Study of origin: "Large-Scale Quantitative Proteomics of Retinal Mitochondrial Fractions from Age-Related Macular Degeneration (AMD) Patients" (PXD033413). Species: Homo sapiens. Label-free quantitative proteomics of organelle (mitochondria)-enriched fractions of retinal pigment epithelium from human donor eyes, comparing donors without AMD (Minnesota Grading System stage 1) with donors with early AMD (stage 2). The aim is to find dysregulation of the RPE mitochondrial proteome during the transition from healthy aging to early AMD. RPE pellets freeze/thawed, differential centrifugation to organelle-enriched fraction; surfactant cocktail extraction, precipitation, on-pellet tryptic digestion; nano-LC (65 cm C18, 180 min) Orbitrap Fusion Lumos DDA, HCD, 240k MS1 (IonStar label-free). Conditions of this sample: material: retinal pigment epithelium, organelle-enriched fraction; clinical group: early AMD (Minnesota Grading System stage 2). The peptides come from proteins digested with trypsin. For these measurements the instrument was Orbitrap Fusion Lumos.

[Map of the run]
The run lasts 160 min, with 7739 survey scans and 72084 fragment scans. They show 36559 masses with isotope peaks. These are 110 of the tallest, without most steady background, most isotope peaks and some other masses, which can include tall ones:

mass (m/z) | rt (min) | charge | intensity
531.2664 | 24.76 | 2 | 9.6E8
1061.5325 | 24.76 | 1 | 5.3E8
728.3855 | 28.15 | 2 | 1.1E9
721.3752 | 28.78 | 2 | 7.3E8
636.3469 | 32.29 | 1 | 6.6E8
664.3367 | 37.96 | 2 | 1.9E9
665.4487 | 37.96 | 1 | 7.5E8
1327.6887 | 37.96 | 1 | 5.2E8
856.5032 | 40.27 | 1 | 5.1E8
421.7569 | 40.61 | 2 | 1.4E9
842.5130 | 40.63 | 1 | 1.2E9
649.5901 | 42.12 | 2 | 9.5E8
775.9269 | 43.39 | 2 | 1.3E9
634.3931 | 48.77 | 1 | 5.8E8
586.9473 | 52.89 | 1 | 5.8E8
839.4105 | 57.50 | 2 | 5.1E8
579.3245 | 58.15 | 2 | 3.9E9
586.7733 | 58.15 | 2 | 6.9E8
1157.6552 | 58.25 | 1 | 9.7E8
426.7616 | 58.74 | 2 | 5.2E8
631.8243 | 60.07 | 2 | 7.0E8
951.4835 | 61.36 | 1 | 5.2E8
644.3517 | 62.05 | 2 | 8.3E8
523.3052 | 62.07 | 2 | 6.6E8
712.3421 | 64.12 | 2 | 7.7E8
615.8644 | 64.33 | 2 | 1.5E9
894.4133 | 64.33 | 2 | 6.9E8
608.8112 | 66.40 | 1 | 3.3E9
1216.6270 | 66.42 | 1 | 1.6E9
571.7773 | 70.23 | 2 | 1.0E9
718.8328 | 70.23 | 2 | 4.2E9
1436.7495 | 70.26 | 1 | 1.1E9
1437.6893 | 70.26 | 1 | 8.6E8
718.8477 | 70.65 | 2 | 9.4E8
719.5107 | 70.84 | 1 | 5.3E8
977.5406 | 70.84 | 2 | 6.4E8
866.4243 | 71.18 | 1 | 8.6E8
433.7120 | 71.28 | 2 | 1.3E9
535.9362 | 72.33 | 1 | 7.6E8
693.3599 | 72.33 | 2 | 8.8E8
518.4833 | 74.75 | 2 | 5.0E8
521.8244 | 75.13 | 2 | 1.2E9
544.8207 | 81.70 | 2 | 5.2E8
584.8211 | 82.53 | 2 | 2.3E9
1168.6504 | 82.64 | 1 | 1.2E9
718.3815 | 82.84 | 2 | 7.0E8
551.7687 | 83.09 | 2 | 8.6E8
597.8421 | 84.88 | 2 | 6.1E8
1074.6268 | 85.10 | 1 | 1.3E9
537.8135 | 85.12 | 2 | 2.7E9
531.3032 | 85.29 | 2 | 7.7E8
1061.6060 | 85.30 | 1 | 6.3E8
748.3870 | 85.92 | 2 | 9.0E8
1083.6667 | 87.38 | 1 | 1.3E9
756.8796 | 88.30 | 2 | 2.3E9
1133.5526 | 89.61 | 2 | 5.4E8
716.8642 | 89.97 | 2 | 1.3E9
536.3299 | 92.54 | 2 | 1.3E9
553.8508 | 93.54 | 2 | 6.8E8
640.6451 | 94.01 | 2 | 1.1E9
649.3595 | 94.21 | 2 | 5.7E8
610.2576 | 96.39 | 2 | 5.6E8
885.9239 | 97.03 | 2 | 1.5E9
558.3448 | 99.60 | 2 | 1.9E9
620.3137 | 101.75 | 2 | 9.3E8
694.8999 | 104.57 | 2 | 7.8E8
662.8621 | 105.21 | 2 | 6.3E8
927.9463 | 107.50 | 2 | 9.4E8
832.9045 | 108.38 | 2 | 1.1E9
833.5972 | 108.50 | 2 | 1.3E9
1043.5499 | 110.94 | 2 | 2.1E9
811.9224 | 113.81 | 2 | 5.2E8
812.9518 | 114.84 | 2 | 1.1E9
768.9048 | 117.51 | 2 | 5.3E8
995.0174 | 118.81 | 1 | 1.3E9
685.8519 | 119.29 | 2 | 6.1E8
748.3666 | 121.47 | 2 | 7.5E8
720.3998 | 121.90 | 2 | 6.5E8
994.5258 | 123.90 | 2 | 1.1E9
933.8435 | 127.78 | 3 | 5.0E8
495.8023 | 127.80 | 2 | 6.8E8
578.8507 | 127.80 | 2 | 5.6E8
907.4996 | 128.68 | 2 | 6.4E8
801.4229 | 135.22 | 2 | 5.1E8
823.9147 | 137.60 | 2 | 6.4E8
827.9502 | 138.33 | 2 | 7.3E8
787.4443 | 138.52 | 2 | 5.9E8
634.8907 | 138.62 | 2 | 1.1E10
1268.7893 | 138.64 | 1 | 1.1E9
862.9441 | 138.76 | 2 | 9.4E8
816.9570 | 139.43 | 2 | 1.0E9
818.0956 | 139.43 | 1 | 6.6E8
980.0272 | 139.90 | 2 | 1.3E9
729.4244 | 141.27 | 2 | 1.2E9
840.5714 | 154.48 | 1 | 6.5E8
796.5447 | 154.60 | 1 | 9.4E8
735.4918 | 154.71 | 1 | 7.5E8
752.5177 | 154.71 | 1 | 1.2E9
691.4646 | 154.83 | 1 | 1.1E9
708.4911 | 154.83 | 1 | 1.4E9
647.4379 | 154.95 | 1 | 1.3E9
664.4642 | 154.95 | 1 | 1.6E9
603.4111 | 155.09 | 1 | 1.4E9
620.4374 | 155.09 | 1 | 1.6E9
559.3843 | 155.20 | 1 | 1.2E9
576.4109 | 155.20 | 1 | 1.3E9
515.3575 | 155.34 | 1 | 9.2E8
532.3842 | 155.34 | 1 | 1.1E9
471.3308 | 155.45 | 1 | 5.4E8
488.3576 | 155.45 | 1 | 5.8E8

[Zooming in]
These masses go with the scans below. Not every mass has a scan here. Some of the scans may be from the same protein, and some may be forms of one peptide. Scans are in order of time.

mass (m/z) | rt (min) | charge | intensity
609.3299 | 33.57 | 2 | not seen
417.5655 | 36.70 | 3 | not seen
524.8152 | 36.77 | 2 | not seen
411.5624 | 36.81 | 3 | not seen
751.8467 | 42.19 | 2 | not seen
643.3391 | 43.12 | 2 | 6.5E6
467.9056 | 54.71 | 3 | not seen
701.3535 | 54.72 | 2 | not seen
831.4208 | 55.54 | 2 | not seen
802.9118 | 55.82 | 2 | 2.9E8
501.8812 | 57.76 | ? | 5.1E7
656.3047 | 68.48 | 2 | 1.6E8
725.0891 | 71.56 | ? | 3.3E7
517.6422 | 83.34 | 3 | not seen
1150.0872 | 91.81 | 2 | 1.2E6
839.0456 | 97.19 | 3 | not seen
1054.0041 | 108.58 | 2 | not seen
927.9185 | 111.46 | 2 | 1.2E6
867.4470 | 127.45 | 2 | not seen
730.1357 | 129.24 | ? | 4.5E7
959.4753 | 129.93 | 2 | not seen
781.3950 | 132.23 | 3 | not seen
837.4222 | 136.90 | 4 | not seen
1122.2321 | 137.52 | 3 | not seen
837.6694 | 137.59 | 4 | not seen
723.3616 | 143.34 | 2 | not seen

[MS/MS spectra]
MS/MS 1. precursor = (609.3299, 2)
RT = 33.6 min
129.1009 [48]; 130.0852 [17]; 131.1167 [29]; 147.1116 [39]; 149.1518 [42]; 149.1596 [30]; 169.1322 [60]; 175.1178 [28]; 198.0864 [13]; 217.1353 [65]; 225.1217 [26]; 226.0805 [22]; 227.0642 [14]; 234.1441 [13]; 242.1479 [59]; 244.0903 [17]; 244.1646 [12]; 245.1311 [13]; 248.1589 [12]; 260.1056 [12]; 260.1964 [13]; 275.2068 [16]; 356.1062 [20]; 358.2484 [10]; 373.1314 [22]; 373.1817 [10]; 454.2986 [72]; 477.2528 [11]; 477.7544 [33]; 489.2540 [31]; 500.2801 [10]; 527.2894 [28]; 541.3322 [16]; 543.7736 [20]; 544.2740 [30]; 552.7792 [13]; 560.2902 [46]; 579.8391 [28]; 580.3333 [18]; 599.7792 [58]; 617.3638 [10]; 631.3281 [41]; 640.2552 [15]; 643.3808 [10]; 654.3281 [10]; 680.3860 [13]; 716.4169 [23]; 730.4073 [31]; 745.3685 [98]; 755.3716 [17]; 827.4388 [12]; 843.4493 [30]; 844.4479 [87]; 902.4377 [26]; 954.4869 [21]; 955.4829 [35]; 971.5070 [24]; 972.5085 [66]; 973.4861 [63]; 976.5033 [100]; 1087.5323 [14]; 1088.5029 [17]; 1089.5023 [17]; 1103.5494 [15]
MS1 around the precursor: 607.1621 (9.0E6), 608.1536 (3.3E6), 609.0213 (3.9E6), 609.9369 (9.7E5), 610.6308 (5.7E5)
Assignments:
y1: 147.1116
y2: 275.2068
y5: 617.3638
y6: 716.4169
y8: 976.5033
y9^2: 552.7792
b2: 242.1479
b3: 373.1817
y1-H2O: 129.1009
y1-NH3: 130.0852
y7-H2O: 827.4388
y9-NH3: 1087.5323
y9-H2O^2: 543.7736
y9-NH3^2: 544.2740
b2-NH3: 225.1217
Best hit: LQMEVNDIKK, probability 99%
Probably co-isolated: LMQNSTSPPLK [z=2] - b2 245.1311, y2 260.1964, y4 454.2986, y5 541.3322, y8 843.4493, y9 971.5070

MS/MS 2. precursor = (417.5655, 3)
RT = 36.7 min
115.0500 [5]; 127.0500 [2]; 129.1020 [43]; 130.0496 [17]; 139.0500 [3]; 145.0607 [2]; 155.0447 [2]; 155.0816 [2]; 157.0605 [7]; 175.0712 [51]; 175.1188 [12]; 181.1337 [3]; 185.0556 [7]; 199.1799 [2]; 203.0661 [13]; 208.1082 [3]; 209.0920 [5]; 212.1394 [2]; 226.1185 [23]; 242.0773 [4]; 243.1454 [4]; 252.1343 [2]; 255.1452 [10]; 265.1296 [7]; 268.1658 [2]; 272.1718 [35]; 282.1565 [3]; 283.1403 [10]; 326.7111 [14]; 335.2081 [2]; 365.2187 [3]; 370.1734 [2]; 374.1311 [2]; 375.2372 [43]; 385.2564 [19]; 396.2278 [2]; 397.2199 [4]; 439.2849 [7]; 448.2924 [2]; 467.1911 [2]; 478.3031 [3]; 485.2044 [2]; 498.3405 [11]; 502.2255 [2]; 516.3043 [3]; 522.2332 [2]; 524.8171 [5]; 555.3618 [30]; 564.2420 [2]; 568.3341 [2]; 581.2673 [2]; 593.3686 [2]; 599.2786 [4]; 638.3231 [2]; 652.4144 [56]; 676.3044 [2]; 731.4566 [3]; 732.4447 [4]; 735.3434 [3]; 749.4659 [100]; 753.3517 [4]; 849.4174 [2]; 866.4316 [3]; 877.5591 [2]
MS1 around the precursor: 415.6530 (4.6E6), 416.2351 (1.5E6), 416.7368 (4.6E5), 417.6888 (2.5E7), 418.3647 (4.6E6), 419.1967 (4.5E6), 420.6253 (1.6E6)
Assignments:
y1: 175.1188
y2: 272.1718
y3: 385.2564
y4: 498.3405
y5: 555.3618
y6: 652.4144
y6^2: 326.7111
y7: 749.4659
y7^2: 375.2372
y8: 877.5591
y8^2: 439.2849
y10^2: 524.8171
y11^2: 568.3341
b2: 203.0661
b4: 374.1311
b5: 502.2255
b6: 599.2786
b8: 753.3517
b9: 866.4316
y2-NH3: 255.1452
y7-NH3: 732.4447
y10-NH3^2: 516.3043
b2-H2O: 185.0556
b3-H2O: 242.0773
b5-NH3: 485.2044
b6-H2O: 581.2673
b8-H2O: 735.3434
b9-NH3: 849.4174
a2: 175.0712
internal SG-H2O: 127.0500
internal SG: 145.0607
internal PG: 155.0816
internal NK: 243.1454
internal PPG: 252.1343
internal PGL: 268.1658
internal PPGL: 365.2187
internal GNKP: 397.2199
internal PPGLL: 478.3031
Best hit: DSGNKPPGLLPR, probability 99%

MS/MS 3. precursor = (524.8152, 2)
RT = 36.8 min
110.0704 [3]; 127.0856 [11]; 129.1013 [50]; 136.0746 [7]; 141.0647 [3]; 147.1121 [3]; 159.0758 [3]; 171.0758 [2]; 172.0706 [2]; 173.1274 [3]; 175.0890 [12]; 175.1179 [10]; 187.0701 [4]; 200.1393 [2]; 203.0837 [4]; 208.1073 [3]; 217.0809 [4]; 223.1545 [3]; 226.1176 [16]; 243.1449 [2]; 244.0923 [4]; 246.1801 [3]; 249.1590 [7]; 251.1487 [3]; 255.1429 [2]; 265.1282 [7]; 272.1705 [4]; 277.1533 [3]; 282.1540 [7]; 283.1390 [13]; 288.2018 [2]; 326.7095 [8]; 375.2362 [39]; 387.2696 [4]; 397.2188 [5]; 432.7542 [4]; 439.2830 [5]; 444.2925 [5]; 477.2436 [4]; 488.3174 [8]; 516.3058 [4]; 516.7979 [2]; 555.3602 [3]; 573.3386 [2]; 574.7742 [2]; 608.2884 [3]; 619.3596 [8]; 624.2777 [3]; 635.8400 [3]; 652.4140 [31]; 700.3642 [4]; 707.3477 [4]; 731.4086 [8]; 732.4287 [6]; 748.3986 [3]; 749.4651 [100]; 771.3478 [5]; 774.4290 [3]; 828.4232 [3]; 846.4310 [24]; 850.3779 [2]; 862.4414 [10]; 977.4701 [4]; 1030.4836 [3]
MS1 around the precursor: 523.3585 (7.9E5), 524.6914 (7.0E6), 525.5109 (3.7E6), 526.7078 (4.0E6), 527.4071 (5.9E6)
Compared with scan 2, the neutral mass is about 202.06 Da lighter. Recurring here: scan 2's y1, y2, y5, y6, y6^2, y7, y7^2 and y8^2. Shifted by that mass: scan 2's b4 to 172.0706 (b2 here), b6 to 397.2188 (b4 here).
Assignments:
y1: 175.1179
y2: 272.1705
y5: 555.3602
y6: 652.4140
y6^2: 326.7095
y7: 749.4651
y7^2: 375.2362
y8^2: 439.2830
b2: 172.0706
b4: 397.2188
y2-NH3: 255.1429
b3-H2O: 282.1540
b3-NH3: 283.1390
b5-NH3: 477.2436
precursor-NH3^2: 516.3058
internal NK: 243.1449
Best hit: GNKPPGLLPR, probability 99%

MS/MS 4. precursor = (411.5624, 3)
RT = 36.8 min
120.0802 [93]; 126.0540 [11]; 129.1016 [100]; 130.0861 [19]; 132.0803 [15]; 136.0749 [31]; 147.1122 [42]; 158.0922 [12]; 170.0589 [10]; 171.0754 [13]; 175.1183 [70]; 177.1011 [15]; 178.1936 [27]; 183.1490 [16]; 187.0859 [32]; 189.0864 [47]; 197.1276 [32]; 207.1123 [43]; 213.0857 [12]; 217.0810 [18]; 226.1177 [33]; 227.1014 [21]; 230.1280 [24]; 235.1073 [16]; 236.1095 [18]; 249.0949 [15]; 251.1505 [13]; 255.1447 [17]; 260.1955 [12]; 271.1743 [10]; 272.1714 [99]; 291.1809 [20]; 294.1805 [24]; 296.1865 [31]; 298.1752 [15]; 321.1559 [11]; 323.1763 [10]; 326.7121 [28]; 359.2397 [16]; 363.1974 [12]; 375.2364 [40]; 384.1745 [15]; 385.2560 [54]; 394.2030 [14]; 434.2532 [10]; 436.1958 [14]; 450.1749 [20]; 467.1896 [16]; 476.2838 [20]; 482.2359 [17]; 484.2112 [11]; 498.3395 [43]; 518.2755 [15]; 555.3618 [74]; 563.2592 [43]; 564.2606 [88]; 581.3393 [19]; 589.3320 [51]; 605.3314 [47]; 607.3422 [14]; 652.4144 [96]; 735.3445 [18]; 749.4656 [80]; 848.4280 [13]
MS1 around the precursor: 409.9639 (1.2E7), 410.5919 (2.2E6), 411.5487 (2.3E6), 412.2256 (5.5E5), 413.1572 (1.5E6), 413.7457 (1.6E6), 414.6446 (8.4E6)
Assignments:
y1: 175.1183
y2: 272.1714
y3: 385.2560
y4: 498.3395
y5: 555.3618
y6: 652.4144
y6^2: 326.7121
y7: 749.4656
y7^2: 375.2364
b5: 484.2112
b8: 735.3445
b9: 848.4280
y1-NH3: 158.0922
y2-NH3: 255.1447
b5-NH3: 467.1896
b6-H2O: 563.2592
Best hit: D[Dehydrated]SGNKPPGLLPR, probability 50% / DS[Dehydrated]GNKPPGLLPR, probability 35%
Positional isomers that this scan does not fully resolve.

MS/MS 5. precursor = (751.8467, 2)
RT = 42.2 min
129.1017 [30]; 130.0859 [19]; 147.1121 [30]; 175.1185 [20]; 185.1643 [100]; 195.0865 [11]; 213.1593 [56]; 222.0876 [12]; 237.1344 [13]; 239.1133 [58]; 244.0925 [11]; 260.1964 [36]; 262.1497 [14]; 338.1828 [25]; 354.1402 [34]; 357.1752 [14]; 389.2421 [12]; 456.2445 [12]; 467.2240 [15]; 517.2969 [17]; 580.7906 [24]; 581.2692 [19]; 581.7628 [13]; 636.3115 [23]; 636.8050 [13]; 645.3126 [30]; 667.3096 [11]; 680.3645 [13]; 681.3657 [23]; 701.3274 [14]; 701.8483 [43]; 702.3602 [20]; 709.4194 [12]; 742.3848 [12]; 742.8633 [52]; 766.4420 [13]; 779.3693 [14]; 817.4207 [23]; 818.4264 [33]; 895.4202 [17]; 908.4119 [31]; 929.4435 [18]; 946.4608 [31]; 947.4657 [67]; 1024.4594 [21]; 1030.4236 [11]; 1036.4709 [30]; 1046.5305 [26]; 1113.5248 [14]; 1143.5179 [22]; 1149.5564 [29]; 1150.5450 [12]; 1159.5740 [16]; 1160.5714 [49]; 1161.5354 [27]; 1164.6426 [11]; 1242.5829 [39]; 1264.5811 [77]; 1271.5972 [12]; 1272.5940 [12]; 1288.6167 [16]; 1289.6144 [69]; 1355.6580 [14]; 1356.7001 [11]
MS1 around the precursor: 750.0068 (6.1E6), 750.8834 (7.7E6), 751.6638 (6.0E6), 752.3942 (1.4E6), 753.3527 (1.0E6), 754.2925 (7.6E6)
Assignments:
y1: 175.1185
y2: 262.1497
y6: 779.3693
y7: 908.4119
y8: 1036.4709
y9: 1149.5564
y10: 1264.5811
y11^2: 701.3274
b2: 239.1133
b3: 354.1402
b4: 467.2240
internal DLQ: 357.1752
Best hit: THDLQEMKEESR, probability 99%

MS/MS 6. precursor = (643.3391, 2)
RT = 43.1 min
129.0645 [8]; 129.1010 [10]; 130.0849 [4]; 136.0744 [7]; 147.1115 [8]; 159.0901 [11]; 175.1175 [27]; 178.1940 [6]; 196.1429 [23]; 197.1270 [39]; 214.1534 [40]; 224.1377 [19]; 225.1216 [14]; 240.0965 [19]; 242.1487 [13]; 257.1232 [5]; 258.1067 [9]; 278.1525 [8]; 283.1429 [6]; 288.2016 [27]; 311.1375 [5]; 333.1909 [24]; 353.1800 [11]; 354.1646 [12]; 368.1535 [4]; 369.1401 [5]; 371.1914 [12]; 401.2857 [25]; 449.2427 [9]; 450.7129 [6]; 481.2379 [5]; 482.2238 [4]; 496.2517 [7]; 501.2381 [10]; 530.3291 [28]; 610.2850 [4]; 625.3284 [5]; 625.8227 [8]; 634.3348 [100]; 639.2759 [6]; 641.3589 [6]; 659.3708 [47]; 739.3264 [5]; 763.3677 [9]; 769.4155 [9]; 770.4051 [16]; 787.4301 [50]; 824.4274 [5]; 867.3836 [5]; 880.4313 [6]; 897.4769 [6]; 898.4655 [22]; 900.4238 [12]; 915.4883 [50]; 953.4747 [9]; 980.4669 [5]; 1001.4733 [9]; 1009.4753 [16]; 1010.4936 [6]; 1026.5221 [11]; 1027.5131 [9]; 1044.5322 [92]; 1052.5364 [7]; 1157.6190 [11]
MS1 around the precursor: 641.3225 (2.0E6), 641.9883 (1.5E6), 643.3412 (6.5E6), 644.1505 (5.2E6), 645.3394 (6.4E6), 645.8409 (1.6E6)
Assignments:
y1: 175.1175
y2: 288.2016
y3: 401.2857
y4: 530.3291
y5: 659.3708
y6: 787.4301
y7: 915.4883
y8: 1044.5322
y9: 1157.6190
b2: 242.1487
b3: 371.1914
y5-H2O: 641.3589
y6-H2O: 769.4155
y6-NH3: 770.4051
y7-H2O: 897.4769
y7-NH3: 898.4655
y7-H2O^2: 449.2427
y8-H2O: 1026.5221
b2-H2O: 224.1377
b2-NH3: 225.1216
b3-H2O: 353.1800
b3-NH3: 354.1646
b4-H2O: 481.2379
b4-NH3: 482.2238
b5-NH3: 610.2850
b6-NH3: 739.3264
b7-H2O: 867.3836
b8-H2O: 980.4669
a2: 214.1534
precursor-H2O^2: 634.3348
internal EQ-H2O: 240.0965
internal QQ: 257.1232
internal EQ: 258.1067
Best hit: QLEQQEEILR, probability 99%

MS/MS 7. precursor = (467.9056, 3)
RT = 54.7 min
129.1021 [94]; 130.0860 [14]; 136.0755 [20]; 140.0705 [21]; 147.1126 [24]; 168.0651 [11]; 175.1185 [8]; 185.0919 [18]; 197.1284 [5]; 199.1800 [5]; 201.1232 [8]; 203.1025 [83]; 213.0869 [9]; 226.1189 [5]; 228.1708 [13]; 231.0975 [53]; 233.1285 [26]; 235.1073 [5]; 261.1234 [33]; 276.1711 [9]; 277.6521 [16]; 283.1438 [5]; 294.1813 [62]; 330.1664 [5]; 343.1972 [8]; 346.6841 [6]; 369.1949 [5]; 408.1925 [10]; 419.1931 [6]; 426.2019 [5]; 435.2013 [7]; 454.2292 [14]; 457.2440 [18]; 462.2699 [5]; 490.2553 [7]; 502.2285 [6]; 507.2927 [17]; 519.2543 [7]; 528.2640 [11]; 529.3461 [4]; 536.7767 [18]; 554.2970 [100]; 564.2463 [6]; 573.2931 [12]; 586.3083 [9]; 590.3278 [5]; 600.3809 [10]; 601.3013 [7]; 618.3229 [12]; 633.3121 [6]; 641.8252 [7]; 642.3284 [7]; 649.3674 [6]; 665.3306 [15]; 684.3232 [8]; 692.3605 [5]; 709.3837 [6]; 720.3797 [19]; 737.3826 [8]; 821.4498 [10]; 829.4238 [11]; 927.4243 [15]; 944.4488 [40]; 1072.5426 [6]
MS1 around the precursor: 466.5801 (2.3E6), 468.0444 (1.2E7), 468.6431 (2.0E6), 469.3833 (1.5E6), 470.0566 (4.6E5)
Assignments:
y1: 147.1126
y2: 294.1813
y3: 457.2440
y4: 554.2970
y4^2: 277.6521
y6: 829.4238
y7: 944.4488
y8: 1072.5426
y8^2: 536.7767
y9^2: 586.3083
b2: 231.0975
b3: 330.1664
b5: 573.2931
y1-H2O: 129.1021
y1-NH3: 130.0860
y2-H2O: 276.1711
y5-NH3: 665.3306
y7-NH3: 927.4243
y8-NH3^2: 528.2640
y10-H2O^2: 641.8252
b2-H2O: 213.0869
a2: 203.1025
internal QP: 226.1189
internal VK: 228.1708
internal PY-CO: 233.1285
internal PY: 261.1234
internal VKD: 343.1972
internal PYF: 408.1925
internal KDFQ: 519.2543
Y immonium: 136.0755
y10-H2O^2 isotope: 642.3284
Best hit: TEVKDFQPYFK, probability 99%

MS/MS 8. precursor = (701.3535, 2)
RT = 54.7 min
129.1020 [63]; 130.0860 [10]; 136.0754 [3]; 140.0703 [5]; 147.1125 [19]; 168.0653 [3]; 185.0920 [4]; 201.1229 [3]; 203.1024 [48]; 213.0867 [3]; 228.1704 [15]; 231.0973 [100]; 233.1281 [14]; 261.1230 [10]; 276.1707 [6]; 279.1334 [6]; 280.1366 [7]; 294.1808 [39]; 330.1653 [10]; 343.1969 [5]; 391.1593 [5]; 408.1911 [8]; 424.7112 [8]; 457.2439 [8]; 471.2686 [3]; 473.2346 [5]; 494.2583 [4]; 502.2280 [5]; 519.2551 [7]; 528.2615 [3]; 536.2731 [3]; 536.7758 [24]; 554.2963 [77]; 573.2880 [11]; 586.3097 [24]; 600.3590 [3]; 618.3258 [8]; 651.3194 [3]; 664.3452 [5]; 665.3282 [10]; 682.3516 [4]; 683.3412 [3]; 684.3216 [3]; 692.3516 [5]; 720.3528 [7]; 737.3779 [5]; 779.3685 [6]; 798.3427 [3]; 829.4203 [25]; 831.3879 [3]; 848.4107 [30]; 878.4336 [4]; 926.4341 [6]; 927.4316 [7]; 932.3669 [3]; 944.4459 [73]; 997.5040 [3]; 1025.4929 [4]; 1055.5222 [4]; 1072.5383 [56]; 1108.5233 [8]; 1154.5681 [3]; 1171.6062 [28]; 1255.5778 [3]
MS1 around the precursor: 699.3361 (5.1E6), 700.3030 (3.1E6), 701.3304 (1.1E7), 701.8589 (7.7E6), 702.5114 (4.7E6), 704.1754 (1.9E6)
Same neutral mass as scan 7, in a different charge state and at about the same time. The peaks in common include scan 7's y2, y3, y4, y6, y7, y8, y8^2 and y9^2.
Assignments:
y1: 147.1125
y2: 294.1808
y3: 457.2439
y4: 554.2963
y5: 682.3516
y6: 829.4203
y7: 944.4459
y8: 1072.5383
y8^2: 536.7758
y9: 1171.6062
y9^2: 586.3097
b2: 231.0973
b3: 330.1653
b5: 573.2880
b6: 720.3528
b7: 848.4107
b7^2: 424.7112
b8^2: 473.2346
b9: 1108.5233
b10: 1255.5778
y1-H2O: 129.1020
y1-NH3: 130.0860
y2-H2O: 276.1707
y5-NH3: 665.3282
y7-H2O: 926.4341
y7-NH3: 927.4316
y8-NH3: 1055.5222
y8-NH3^2: 528.2615
y9-NH3: 1154.5681
b2-H2O: 213.0867
b7-NH3: 831.3879
a2: 203.1024
precursor-H2O^2: 692.3516
internal VK: 228.1704
internal PY-CO: 233.1281
internal PY: 261.1230
internal VKD: 343.1969
internal DFQ: 391.1593
internal PYF: 408.1911
internal KDFQ: 519.2551
Y immonium: 136.0754
Best hit: TEVKDFQPYFK, probability 99%

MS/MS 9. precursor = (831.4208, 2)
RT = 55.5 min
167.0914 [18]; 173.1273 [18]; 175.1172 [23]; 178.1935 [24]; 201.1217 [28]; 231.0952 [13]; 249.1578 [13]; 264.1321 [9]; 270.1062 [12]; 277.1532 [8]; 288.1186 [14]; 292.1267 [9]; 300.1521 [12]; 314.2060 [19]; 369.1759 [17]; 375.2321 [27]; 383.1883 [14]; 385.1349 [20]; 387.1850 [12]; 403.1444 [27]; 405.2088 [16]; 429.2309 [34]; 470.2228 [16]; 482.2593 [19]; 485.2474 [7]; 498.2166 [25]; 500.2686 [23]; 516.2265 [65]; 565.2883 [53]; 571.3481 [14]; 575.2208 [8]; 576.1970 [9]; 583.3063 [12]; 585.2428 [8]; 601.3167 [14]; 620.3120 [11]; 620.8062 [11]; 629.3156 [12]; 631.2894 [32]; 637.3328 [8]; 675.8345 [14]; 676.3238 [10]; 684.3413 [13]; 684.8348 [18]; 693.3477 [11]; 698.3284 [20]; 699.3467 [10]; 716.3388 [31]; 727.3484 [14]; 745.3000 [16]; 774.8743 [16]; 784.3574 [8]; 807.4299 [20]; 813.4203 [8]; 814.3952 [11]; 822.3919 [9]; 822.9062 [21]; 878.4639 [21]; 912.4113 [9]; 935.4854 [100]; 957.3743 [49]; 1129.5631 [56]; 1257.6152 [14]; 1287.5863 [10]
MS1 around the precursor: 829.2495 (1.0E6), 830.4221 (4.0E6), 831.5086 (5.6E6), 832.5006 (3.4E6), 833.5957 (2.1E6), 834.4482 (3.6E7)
Assignments:
y1: 175.1172
y3: 375.2321
y5: 637.3328
y7: 807.4299
y8: 878.4639
y9: 935.4854
y10: 1129.5631
y10^2: 565.2883
y11: 1257.6152
y11^2: 629.3156
y12^2: 693.3477
y13^2: 774.8743
b2: 277.1532
b3: 405.2088
b5: 727.3484
b6: 784.3574
b8: 912.4113
b11: 1287.5863
y11-H2O^2: 620.3120
y11-NH3^2: 620.8062
y12-H2O^2: 684.3413
b12-H2O^2: 684.8348
a2: 249.1578
a5: 699.3467
precursor-NH3^2: 822.9062
Best hit: LYQQH[Carbamidomethyl]GAGLFDVTR, probability 90%

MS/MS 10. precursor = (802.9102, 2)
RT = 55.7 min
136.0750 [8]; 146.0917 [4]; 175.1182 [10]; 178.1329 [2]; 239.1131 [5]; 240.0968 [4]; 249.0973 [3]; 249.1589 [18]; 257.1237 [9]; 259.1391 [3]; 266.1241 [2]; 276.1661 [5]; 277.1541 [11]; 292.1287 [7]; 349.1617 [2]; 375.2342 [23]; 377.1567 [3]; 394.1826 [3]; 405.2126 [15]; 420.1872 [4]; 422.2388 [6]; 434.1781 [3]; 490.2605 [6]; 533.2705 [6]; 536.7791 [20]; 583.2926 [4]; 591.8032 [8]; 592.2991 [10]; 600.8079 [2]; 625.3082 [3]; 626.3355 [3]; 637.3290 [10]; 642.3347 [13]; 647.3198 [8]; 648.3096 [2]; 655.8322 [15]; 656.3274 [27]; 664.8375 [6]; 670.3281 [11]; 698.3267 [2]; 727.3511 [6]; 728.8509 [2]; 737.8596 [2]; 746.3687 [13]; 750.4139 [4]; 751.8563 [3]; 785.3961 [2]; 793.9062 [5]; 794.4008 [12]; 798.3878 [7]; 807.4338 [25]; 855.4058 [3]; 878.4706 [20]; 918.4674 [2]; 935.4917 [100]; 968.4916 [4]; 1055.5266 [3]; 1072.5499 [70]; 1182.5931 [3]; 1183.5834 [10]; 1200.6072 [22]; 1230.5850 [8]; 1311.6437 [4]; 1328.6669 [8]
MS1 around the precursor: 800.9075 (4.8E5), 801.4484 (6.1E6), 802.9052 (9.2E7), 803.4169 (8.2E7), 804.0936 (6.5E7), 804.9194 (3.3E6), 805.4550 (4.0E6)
Against scan 9, the neutral mass is about 57.02 Da lighter. The peaks in common include that scan's b2, b3, y1, y3, y5, y7, y8 and y9. Shifted by that mass: that scan's b5 to 670.3281, b6 to 727.3511, b8 to 855.4058, b11 to 1230.5850, y10 to 1072.5499.
Assignments:
y1: 175.1182
y2: 276.1661
y3: 375.2342
y4: 490.2605
y5: 637.3290
y6: 750.4139
y7: 807.4338
y8: 878.4706
y9: 935.4917
y10: 1072.5499
y10^2: 536.7791
y11: 1200.6072
y11^2: 600.8079
y12: 1328.6669
y12^2: 664.8375
y13^2: 746.3687
b2: 277.1541
b3: 405.2126
b4: 533.2705
b5: 670.3281
b6: 727.3511
b7: 798.3878
b8: 855.4058
b9: 968.4916
b11: 1230.5850
y9-NH3: 918.4674
y10-NH3: 1055.5266
y11-H2O: 1182.5931
y11-NH3: 1183.5834
y11-H2O^2: 591.8032
y11-NH3^2: 592.2991
y12-H2O^2: 655.8322
y13-NH3^2: 737.8596
b12-H2O: 1311.6437
b12-H2O^2: 656.3274
a2: 249.1589
a5: 642.3347
precursor-H2O^2: 793.9062
precursor-NH3^2: 794.4008
internal QQ: 257.1237
internal QH: 266.1241
internal YQ: 292.1287
internal QQH: 394.1826
internal YQQ: 420.1872
Y immonium: 136.0750
Best hit: LYQQHGAGLFDVTR, probability 99%

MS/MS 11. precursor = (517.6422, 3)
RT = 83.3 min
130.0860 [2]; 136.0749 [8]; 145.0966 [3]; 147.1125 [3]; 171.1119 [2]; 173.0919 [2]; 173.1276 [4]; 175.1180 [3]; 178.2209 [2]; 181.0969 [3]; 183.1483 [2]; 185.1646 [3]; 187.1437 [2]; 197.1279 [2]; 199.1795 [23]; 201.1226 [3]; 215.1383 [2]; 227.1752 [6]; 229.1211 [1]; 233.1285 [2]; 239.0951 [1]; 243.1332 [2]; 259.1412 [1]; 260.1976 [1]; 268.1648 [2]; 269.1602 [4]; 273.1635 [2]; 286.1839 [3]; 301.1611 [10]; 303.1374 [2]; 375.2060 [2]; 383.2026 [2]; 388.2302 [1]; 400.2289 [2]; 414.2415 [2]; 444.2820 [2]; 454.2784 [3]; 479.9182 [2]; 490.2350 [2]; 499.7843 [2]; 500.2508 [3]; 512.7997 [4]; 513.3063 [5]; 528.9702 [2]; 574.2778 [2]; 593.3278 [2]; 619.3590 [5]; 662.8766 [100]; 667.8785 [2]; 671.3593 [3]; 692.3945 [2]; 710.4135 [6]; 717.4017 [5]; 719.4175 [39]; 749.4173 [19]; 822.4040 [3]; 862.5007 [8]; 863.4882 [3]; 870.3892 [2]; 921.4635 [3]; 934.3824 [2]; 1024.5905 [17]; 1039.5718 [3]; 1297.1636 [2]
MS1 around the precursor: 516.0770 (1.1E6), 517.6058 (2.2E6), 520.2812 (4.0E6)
Assignments:
y2: 286.1839
y3: 400.2289
y6: 717.4017
y9: 1024.5905
y9^2: 512.7997
y11^2: 619.3590
y12^2: 662.8766
y13^2: 719.4175
b2: 227.1752
y2-NH3: 269.1602
y3-NH3: 383.2026
y13-H2O^2: 710.4135
a2: 199.1795
internal LG: 171.1119
internal LS-CO: 173.1276
internal LS: 201.1226
internal PLG: 268.1648
internal SGR: 301.1611
internal LSGR: 414.2415
y9^2 isotope: 513.3063
Best hit: ILSGRPPLGFLNPR[Methyl], probability 70%

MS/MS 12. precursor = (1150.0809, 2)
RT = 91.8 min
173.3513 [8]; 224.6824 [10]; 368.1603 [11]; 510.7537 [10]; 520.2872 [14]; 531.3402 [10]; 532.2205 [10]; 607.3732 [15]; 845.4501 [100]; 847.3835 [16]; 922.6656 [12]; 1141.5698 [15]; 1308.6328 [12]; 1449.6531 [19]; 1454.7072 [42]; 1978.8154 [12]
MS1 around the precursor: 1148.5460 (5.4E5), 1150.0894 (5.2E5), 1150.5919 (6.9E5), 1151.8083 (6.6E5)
Assignments:
y5: 607.3732
y12: 1454.7072
b4: 520.2872
b7: 845.4501
b12: 1449.6531
precursor-NH3^2: 1141.5698
Best hit: VTYRPLDPDNYDKDLSFIK, probability 60%

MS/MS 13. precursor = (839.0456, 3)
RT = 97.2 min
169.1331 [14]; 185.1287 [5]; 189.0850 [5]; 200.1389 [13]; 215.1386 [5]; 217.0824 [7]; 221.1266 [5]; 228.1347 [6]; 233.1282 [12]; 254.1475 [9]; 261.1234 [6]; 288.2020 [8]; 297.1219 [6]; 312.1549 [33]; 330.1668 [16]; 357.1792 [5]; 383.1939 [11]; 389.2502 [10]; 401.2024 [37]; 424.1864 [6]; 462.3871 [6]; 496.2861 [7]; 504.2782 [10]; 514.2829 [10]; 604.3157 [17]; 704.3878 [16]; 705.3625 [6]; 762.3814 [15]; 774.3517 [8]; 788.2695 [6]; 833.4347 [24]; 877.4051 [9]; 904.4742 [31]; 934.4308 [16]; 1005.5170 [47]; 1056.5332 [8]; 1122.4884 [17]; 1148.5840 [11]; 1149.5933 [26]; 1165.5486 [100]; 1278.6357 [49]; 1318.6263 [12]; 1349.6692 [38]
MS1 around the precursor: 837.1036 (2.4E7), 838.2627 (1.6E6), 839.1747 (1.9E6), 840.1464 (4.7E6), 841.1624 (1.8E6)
Assignments:
y5: 604.3157
y6: 705.3625
y7: 762.3814
y8: 877.4051
y9: 934.4308
y11: 1122.4884
y13: 1318.6263
b2: 228.1347
b3: 357.1792
b7: 774.3517
a2: 200.1389
Best hit: NIEGQMTPYYPVGMGN[Deamidated]GTPC[Carbamidomethyl]SLK, probability 90%

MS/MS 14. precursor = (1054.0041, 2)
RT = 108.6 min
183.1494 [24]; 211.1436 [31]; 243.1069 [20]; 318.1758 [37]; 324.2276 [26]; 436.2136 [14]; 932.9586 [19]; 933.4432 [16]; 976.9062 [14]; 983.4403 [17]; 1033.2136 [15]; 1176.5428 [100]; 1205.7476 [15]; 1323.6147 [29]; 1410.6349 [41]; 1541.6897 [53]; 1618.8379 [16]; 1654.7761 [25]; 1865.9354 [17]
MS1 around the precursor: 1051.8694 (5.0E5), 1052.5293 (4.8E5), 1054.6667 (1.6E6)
Assignments:
y2: 318.1758
y9: 1176.5428
y10: 1323.6147
y11: 1410.6349
y12: 1541.6897
y13: 1654.7761
y15^2: 932.9586
b3: 243.1069
b5-NH3: 436.2136
internal PI-CO: 183.1494
internal PI: 211.1436
internal PII: 324.2276
Best hit: NGAPIIMSFPHFYQADE[Methyl]R, probability 30% / NGAPIIMSFPHFYQADER[Methyl], probability 10%
Positional isomers that this scan does not fully resolve.

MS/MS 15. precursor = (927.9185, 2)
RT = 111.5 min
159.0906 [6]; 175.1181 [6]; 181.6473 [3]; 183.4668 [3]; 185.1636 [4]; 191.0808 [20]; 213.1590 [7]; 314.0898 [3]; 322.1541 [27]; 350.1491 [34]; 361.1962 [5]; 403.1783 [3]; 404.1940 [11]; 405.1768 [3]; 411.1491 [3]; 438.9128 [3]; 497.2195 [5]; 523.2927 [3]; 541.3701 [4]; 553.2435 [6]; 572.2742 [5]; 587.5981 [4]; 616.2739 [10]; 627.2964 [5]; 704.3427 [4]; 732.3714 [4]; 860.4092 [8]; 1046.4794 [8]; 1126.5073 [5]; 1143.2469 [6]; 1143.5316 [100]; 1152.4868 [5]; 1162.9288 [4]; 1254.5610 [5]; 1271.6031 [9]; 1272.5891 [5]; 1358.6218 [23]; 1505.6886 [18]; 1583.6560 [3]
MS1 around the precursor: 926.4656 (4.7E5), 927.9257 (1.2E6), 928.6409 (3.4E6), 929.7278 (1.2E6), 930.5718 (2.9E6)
Assignments:
y1: 175.1181
y2: 361.1962
y5: 732.3714
y6: 860.4092
y8: 1046.4794
y9: 1143.5316
y9^2: 572.2742
y10: 1271.6031
y11: 1358.6218
y12: 1505.6886
b2: 350.1491
b3: 497.2195
y9-NH3: 1126.5073
y10-NH3: 1254.5610
y10-H2O^2: 627.2964
a2: 322.1541
W immonium: 159.0906
Best hit: YWFSQPGEQGQWWR, probability 99%

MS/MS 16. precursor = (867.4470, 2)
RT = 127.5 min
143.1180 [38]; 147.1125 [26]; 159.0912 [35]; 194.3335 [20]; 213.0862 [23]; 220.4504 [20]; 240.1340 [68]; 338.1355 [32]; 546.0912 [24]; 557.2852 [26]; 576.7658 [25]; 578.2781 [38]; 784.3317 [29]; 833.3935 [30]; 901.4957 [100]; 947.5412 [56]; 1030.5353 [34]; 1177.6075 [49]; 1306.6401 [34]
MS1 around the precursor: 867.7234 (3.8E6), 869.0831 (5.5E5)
Assignments:
y1: 147.1125
y4: 578.2781
y7: 901.4957
y8: 1030.5353
y9: 1177.6075
y10: 1306.6401
b5: 557.2852
b7: 833.3935
a2: 143.1180
W immonium: 159.0912
Best hit: AVEKEFEPLLNWMK, probability 90%

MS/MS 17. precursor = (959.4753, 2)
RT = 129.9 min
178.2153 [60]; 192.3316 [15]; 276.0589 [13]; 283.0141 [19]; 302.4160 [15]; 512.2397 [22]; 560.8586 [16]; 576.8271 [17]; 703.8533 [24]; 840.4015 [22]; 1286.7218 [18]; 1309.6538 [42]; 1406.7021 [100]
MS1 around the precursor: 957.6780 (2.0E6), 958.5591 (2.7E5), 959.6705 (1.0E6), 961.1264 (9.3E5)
Assignments:
y10: 1309.6538
y11: 1406.7021
y11^2: 703.8533
b5: 512.2397
Best hit: VPNSNPPEYEFLWGLR, probability 60%

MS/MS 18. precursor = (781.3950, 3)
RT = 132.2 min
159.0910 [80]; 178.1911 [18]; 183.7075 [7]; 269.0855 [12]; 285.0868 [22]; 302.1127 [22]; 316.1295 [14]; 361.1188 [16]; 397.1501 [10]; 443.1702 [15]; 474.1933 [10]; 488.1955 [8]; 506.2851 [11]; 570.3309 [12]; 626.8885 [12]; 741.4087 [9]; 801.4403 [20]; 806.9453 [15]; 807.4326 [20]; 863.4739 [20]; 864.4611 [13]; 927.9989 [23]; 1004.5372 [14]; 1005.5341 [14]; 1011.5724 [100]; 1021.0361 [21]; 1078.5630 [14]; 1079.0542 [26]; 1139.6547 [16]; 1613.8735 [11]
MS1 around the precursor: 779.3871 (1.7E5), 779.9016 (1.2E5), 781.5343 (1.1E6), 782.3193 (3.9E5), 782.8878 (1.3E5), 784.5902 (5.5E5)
Assignments:
y6: 801.4403
y8: 1011.5724
y8^2: 506.2851
y9: 1139.6547
y9^2: 570.3309
y10^2: 626.8885
y12^2: 741.4087
y13^2: 806.9453
y14^2: 863.4739
y15^2: 927.9989
y16^2: 1021.0361
y17^2: 1078.5630
b2: 302.1127
b3: 488.1955
internal WE: 316.1295
internal MND: 361.1188
W immonium: 159.0910
Best hit: WDWELMNDIKPIWQRPSK, probability 99%

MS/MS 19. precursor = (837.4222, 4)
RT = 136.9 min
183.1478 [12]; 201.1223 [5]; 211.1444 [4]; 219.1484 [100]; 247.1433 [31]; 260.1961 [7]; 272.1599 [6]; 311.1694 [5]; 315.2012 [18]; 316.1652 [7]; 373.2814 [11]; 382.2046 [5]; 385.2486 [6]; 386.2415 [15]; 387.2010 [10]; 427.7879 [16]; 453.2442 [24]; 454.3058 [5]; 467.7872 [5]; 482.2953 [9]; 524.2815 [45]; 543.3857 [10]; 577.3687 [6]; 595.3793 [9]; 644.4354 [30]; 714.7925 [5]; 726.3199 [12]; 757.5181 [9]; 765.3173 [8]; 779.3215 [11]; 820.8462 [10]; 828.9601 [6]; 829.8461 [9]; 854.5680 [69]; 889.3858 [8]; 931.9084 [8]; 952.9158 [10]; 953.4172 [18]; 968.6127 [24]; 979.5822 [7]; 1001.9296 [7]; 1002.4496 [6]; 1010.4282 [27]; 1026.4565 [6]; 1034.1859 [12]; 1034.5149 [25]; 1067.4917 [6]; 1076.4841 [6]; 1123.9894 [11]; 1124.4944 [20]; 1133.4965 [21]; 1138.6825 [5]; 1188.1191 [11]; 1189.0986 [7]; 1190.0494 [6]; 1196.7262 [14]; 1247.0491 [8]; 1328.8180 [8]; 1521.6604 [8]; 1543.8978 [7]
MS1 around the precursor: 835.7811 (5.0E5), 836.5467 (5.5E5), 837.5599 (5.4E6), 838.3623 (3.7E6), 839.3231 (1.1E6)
Assignments:
y2: 260.1961
y3: 373.2814
y5: 543.3857
y6: 644.4354
y7: 757.5181
y8: 854.5680
y8^2: 427.7879
y9: 968.6127
y11: 1196.7262
y14: 1543.8978
y21^2: 1188.1191
y28^3: 1034.1859
b2: 247.1433
b17^2: 952.9158
b18^2: 1026.4565
b20^2: 1133.4965
b21^2: 1190.0494
b22^2: 1247.0491
b3-H2O: 316.1652
b4-H2O: 387.2010
b20-H2O^2: 1124.4944
a2: 219.1484
internal PL-CO: 183.1478
internal PL: 211.1444
internal SAI: 272.1599
internal PLTGI: 482.2953
internal PLTGII: 595.3793
b17^2 isotope: 953.4172
y28^3 isotope: 1034.5149
Best hit: FVSAIEGMHPNQED[Dehydrated]HETFVDINPLTGIILK, probability 35% / FVSAIEGMHPNQE[Dehydrated]DHETFVDINPLTGIILK, probability 15% / FVSAIEGMHPNQEDHE[Dehydrated]TFVDINPLTGIILK, probability 15% / FVSAIEGMHPNQEDHET[Dehydrated]FVDINPLTGIILK, probability 15%
Positional isomers that this scan does not fully resolve.

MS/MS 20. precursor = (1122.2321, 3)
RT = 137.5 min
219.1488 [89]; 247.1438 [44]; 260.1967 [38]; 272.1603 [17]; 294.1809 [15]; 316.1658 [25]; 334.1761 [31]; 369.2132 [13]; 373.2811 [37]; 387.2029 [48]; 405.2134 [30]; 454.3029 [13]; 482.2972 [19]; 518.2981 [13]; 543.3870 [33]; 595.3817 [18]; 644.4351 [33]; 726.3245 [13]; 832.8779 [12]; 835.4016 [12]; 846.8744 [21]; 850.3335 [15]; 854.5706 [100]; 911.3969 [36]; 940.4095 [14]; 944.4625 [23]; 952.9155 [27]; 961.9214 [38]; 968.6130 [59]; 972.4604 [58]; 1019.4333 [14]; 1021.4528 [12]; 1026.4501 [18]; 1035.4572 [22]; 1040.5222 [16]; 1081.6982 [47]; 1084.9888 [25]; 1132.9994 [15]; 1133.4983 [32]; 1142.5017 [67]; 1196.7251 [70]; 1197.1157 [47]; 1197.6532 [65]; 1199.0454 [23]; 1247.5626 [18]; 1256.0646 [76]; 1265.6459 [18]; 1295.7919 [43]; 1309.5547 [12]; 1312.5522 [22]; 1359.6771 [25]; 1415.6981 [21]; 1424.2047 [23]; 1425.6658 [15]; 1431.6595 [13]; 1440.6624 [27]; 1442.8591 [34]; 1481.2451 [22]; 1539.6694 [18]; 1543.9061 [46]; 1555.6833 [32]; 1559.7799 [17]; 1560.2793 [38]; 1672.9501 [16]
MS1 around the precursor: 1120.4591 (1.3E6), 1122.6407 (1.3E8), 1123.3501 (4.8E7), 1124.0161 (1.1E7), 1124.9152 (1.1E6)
Assignments:
y2: 260.1967
y3: 373.2811
y5: 543.3870
y6: 644.4351
y8: 854.5706
y9: 968.6130
y10: 1081.6982
y11: 1196.7251
y12: 1295.7919
y13: 1442.8591
y14: 1543.9061
y15: 1672.9501
y21^2: 1197.1157
y22^2: 1265.6459
y24^2: 1359.6771
y25^2: 1424.2047
y28^2: 1559.7799
b2: 247.1438
b3: 334.1761
b4: 405.2134
b5: 518.2981
b8: 835.4016
b9: 972.4604
b13: 1440.6624
b14: 1555.6833
b15^2: 846.8744
b16^2: 911.3969
b17^2: 961.9214
b18^2: 1035.4572
b19^2: 1084.9888
b20^2: 1142.5017
b21^2: 1199.0454
b22^2: 1256.0646
y25-NH3^2: 1415.6981
b3-H2O: 316.1658
b4-H2O: 387.2029
b17-H2O^2: 952.9155
b18-H2O^2: 1026.4501
b20-H2O^2: 1133.4983
b22-NH3^2: 1247.5626
b26-NH3^2: 1431.6595
a2: 219.1488
a9: 944.4625
internal SAI: 272.1603
internal PLTG: 369.2132
internal PLTGI: 482.2972
internal PLTGII: 595.3817
y28^2 isotope: 1560.2793
Best hit: FVSAIEGMHPNQEDHETFVDINPLTGIILK, probability 99%

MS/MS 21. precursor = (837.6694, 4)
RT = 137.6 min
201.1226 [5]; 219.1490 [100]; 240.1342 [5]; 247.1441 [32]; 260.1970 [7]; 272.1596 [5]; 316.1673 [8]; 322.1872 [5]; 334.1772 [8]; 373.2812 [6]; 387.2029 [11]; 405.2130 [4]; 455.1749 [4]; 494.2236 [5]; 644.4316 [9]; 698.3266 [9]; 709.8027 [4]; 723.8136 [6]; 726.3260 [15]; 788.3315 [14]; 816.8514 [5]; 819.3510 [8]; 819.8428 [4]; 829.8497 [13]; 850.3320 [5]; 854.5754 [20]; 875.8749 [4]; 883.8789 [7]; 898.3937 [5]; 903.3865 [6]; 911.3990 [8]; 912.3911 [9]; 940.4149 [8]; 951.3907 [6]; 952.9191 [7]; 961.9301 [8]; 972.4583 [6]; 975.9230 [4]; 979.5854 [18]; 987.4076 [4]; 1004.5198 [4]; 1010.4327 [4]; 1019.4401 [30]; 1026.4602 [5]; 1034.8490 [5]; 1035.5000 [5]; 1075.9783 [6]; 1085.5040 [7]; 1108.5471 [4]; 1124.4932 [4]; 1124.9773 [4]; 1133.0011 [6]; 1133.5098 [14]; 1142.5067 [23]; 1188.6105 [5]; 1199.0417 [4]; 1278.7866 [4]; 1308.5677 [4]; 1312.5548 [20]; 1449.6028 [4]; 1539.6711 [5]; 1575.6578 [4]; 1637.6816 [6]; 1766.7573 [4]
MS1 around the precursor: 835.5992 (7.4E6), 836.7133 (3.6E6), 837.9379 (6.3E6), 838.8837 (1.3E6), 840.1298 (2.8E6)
Assignments:
y2: 260.1970
y3: 373.2812
y6: 644.4316
y8: 854.5754
y12: 1278.7866
y21^2: 1188.6105
b2: 247.1441
b3: 334.1772
b4: 405.2130
b9: 972.4583
b16^2: 911.3990
b17^2: 961.9301
b20^2: 1142.5067
b21^2: 1199.0417
b3-H2O: 316.1673
b4-H2O: 387.2029
b17-H2O^2: 952.9191
b18-H2O^2: 1026.4602
b19-H2O^2: 1075.9783
b20-H2O^2: 1133.5098
a2: 219.1490
internal SAI: 272.1596
internal EGMH: 455.1749
Best hit: FVSAIEGMHPNQEDHETFVDIN[Ammonia-loss]PLTGIILK, probability 40%

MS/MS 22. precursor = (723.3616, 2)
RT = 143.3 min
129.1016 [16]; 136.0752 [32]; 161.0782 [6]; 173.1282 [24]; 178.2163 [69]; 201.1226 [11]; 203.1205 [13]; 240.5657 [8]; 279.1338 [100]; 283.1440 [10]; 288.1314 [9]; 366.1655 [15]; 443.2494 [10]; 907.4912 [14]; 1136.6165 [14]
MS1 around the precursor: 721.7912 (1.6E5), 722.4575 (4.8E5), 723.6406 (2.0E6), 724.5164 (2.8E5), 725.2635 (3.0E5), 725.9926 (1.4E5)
Assignments:
y2: 279.1338
y3: 366.1655
b2: 201.1226
b4: 443.2494
a2: 173.1282
Y immonium: 136.0752
Best hit: TVELFYDVLSPY, probability 90%

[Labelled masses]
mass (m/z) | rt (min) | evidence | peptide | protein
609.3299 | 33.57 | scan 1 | LQMEVNDIKK | SH3KBP1
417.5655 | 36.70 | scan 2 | DSGNKPPGLLPR | GSTK1
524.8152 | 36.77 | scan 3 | GNKPPGLLPR | GSTK1
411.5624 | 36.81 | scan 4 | D[Dehydrated]SGNKPPGLLPR (site uncertain) | GSTK1
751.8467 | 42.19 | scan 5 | THDLQEMKEESR | SLC2A1
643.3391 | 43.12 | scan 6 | QLEQQEEILR | ERLEC1
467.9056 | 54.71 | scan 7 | TEVKDFQPYFK | PRXL2A
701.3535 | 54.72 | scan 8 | TEVKDFQPYFK | PRXL2A
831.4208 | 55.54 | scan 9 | LYQQH[Carbamidomethyl]GAGLFDVTR | TPP1
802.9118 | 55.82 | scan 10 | LYQQHGAGLFDVTR | TPP1
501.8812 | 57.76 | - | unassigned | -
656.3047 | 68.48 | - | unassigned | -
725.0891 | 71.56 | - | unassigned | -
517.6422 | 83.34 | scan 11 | ILSGRPPLGFLNPR[Methyl] (uncertain) | TPP1, if the peptide is right
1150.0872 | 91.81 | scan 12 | VTYRPLDPDNYDKDLSFIK (uncertain) | PFKFB2, if the peptide is right
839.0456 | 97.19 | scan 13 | NIEGQMTPYYPVGMGN[Deamidated]GTPC[Carbamidomethyl]SLK | ERLEC1
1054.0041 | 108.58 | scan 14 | NGAPIIMSFPHFYQADE[Methyl]R (only a guess) | SCARB2, if the peptide is right
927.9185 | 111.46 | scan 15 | YWFSQPGEQGQWWR | LMF2
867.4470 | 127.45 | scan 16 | AVEKEFEPLLNWMK | HSP90B1
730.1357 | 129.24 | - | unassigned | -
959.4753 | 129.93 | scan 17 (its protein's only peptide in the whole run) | VPNSNPPEYEFLWGLR (uncertain) | MAGED1, if the peptide is right (rests on one peptide)
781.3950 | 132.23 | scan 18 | WDWELMNDIKPIWQRPSK | HSP90B1
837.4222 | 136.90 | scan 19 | FVSAIEGMHPNQED[Dehydrated]HETFVDINPLTGIILK (only a guess) | SCARB2, if the peptide is right
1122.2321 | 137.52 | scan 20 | FVSAIEGMHPNQEDHETFVDINPLTGIILK | SCARB2
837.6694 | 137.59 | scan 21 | FVSAIEGMHPNQEDHETFVDIN[Ammonia-loss]PLTGIILK (only a guess) | SCARB2, if the peptide is right
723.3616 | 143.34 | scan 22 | TVELFYDVLSPY | GSTK1

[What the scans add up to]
- Scans 2, 3, 4 and 22: 3 peptides of Glutathione S-transferase kappa 1 (GSTK1, Q9Y2Q3). These scans cover residues 7-18 and 50-61 of its 226 residues.
- Scans 6 and 13: 2 peptides of Endoplasmic reticulum lectin 1 (ERLEC1, Q96DZ1). These scans cover residues 180-202 and 276-285 of its 483 residues.
- Scans 16 and 18: 2 peptides of Endoplasmin (HSP90B1, P14625). These scans cover residues 331-348 and 610-623 of its 803 residues.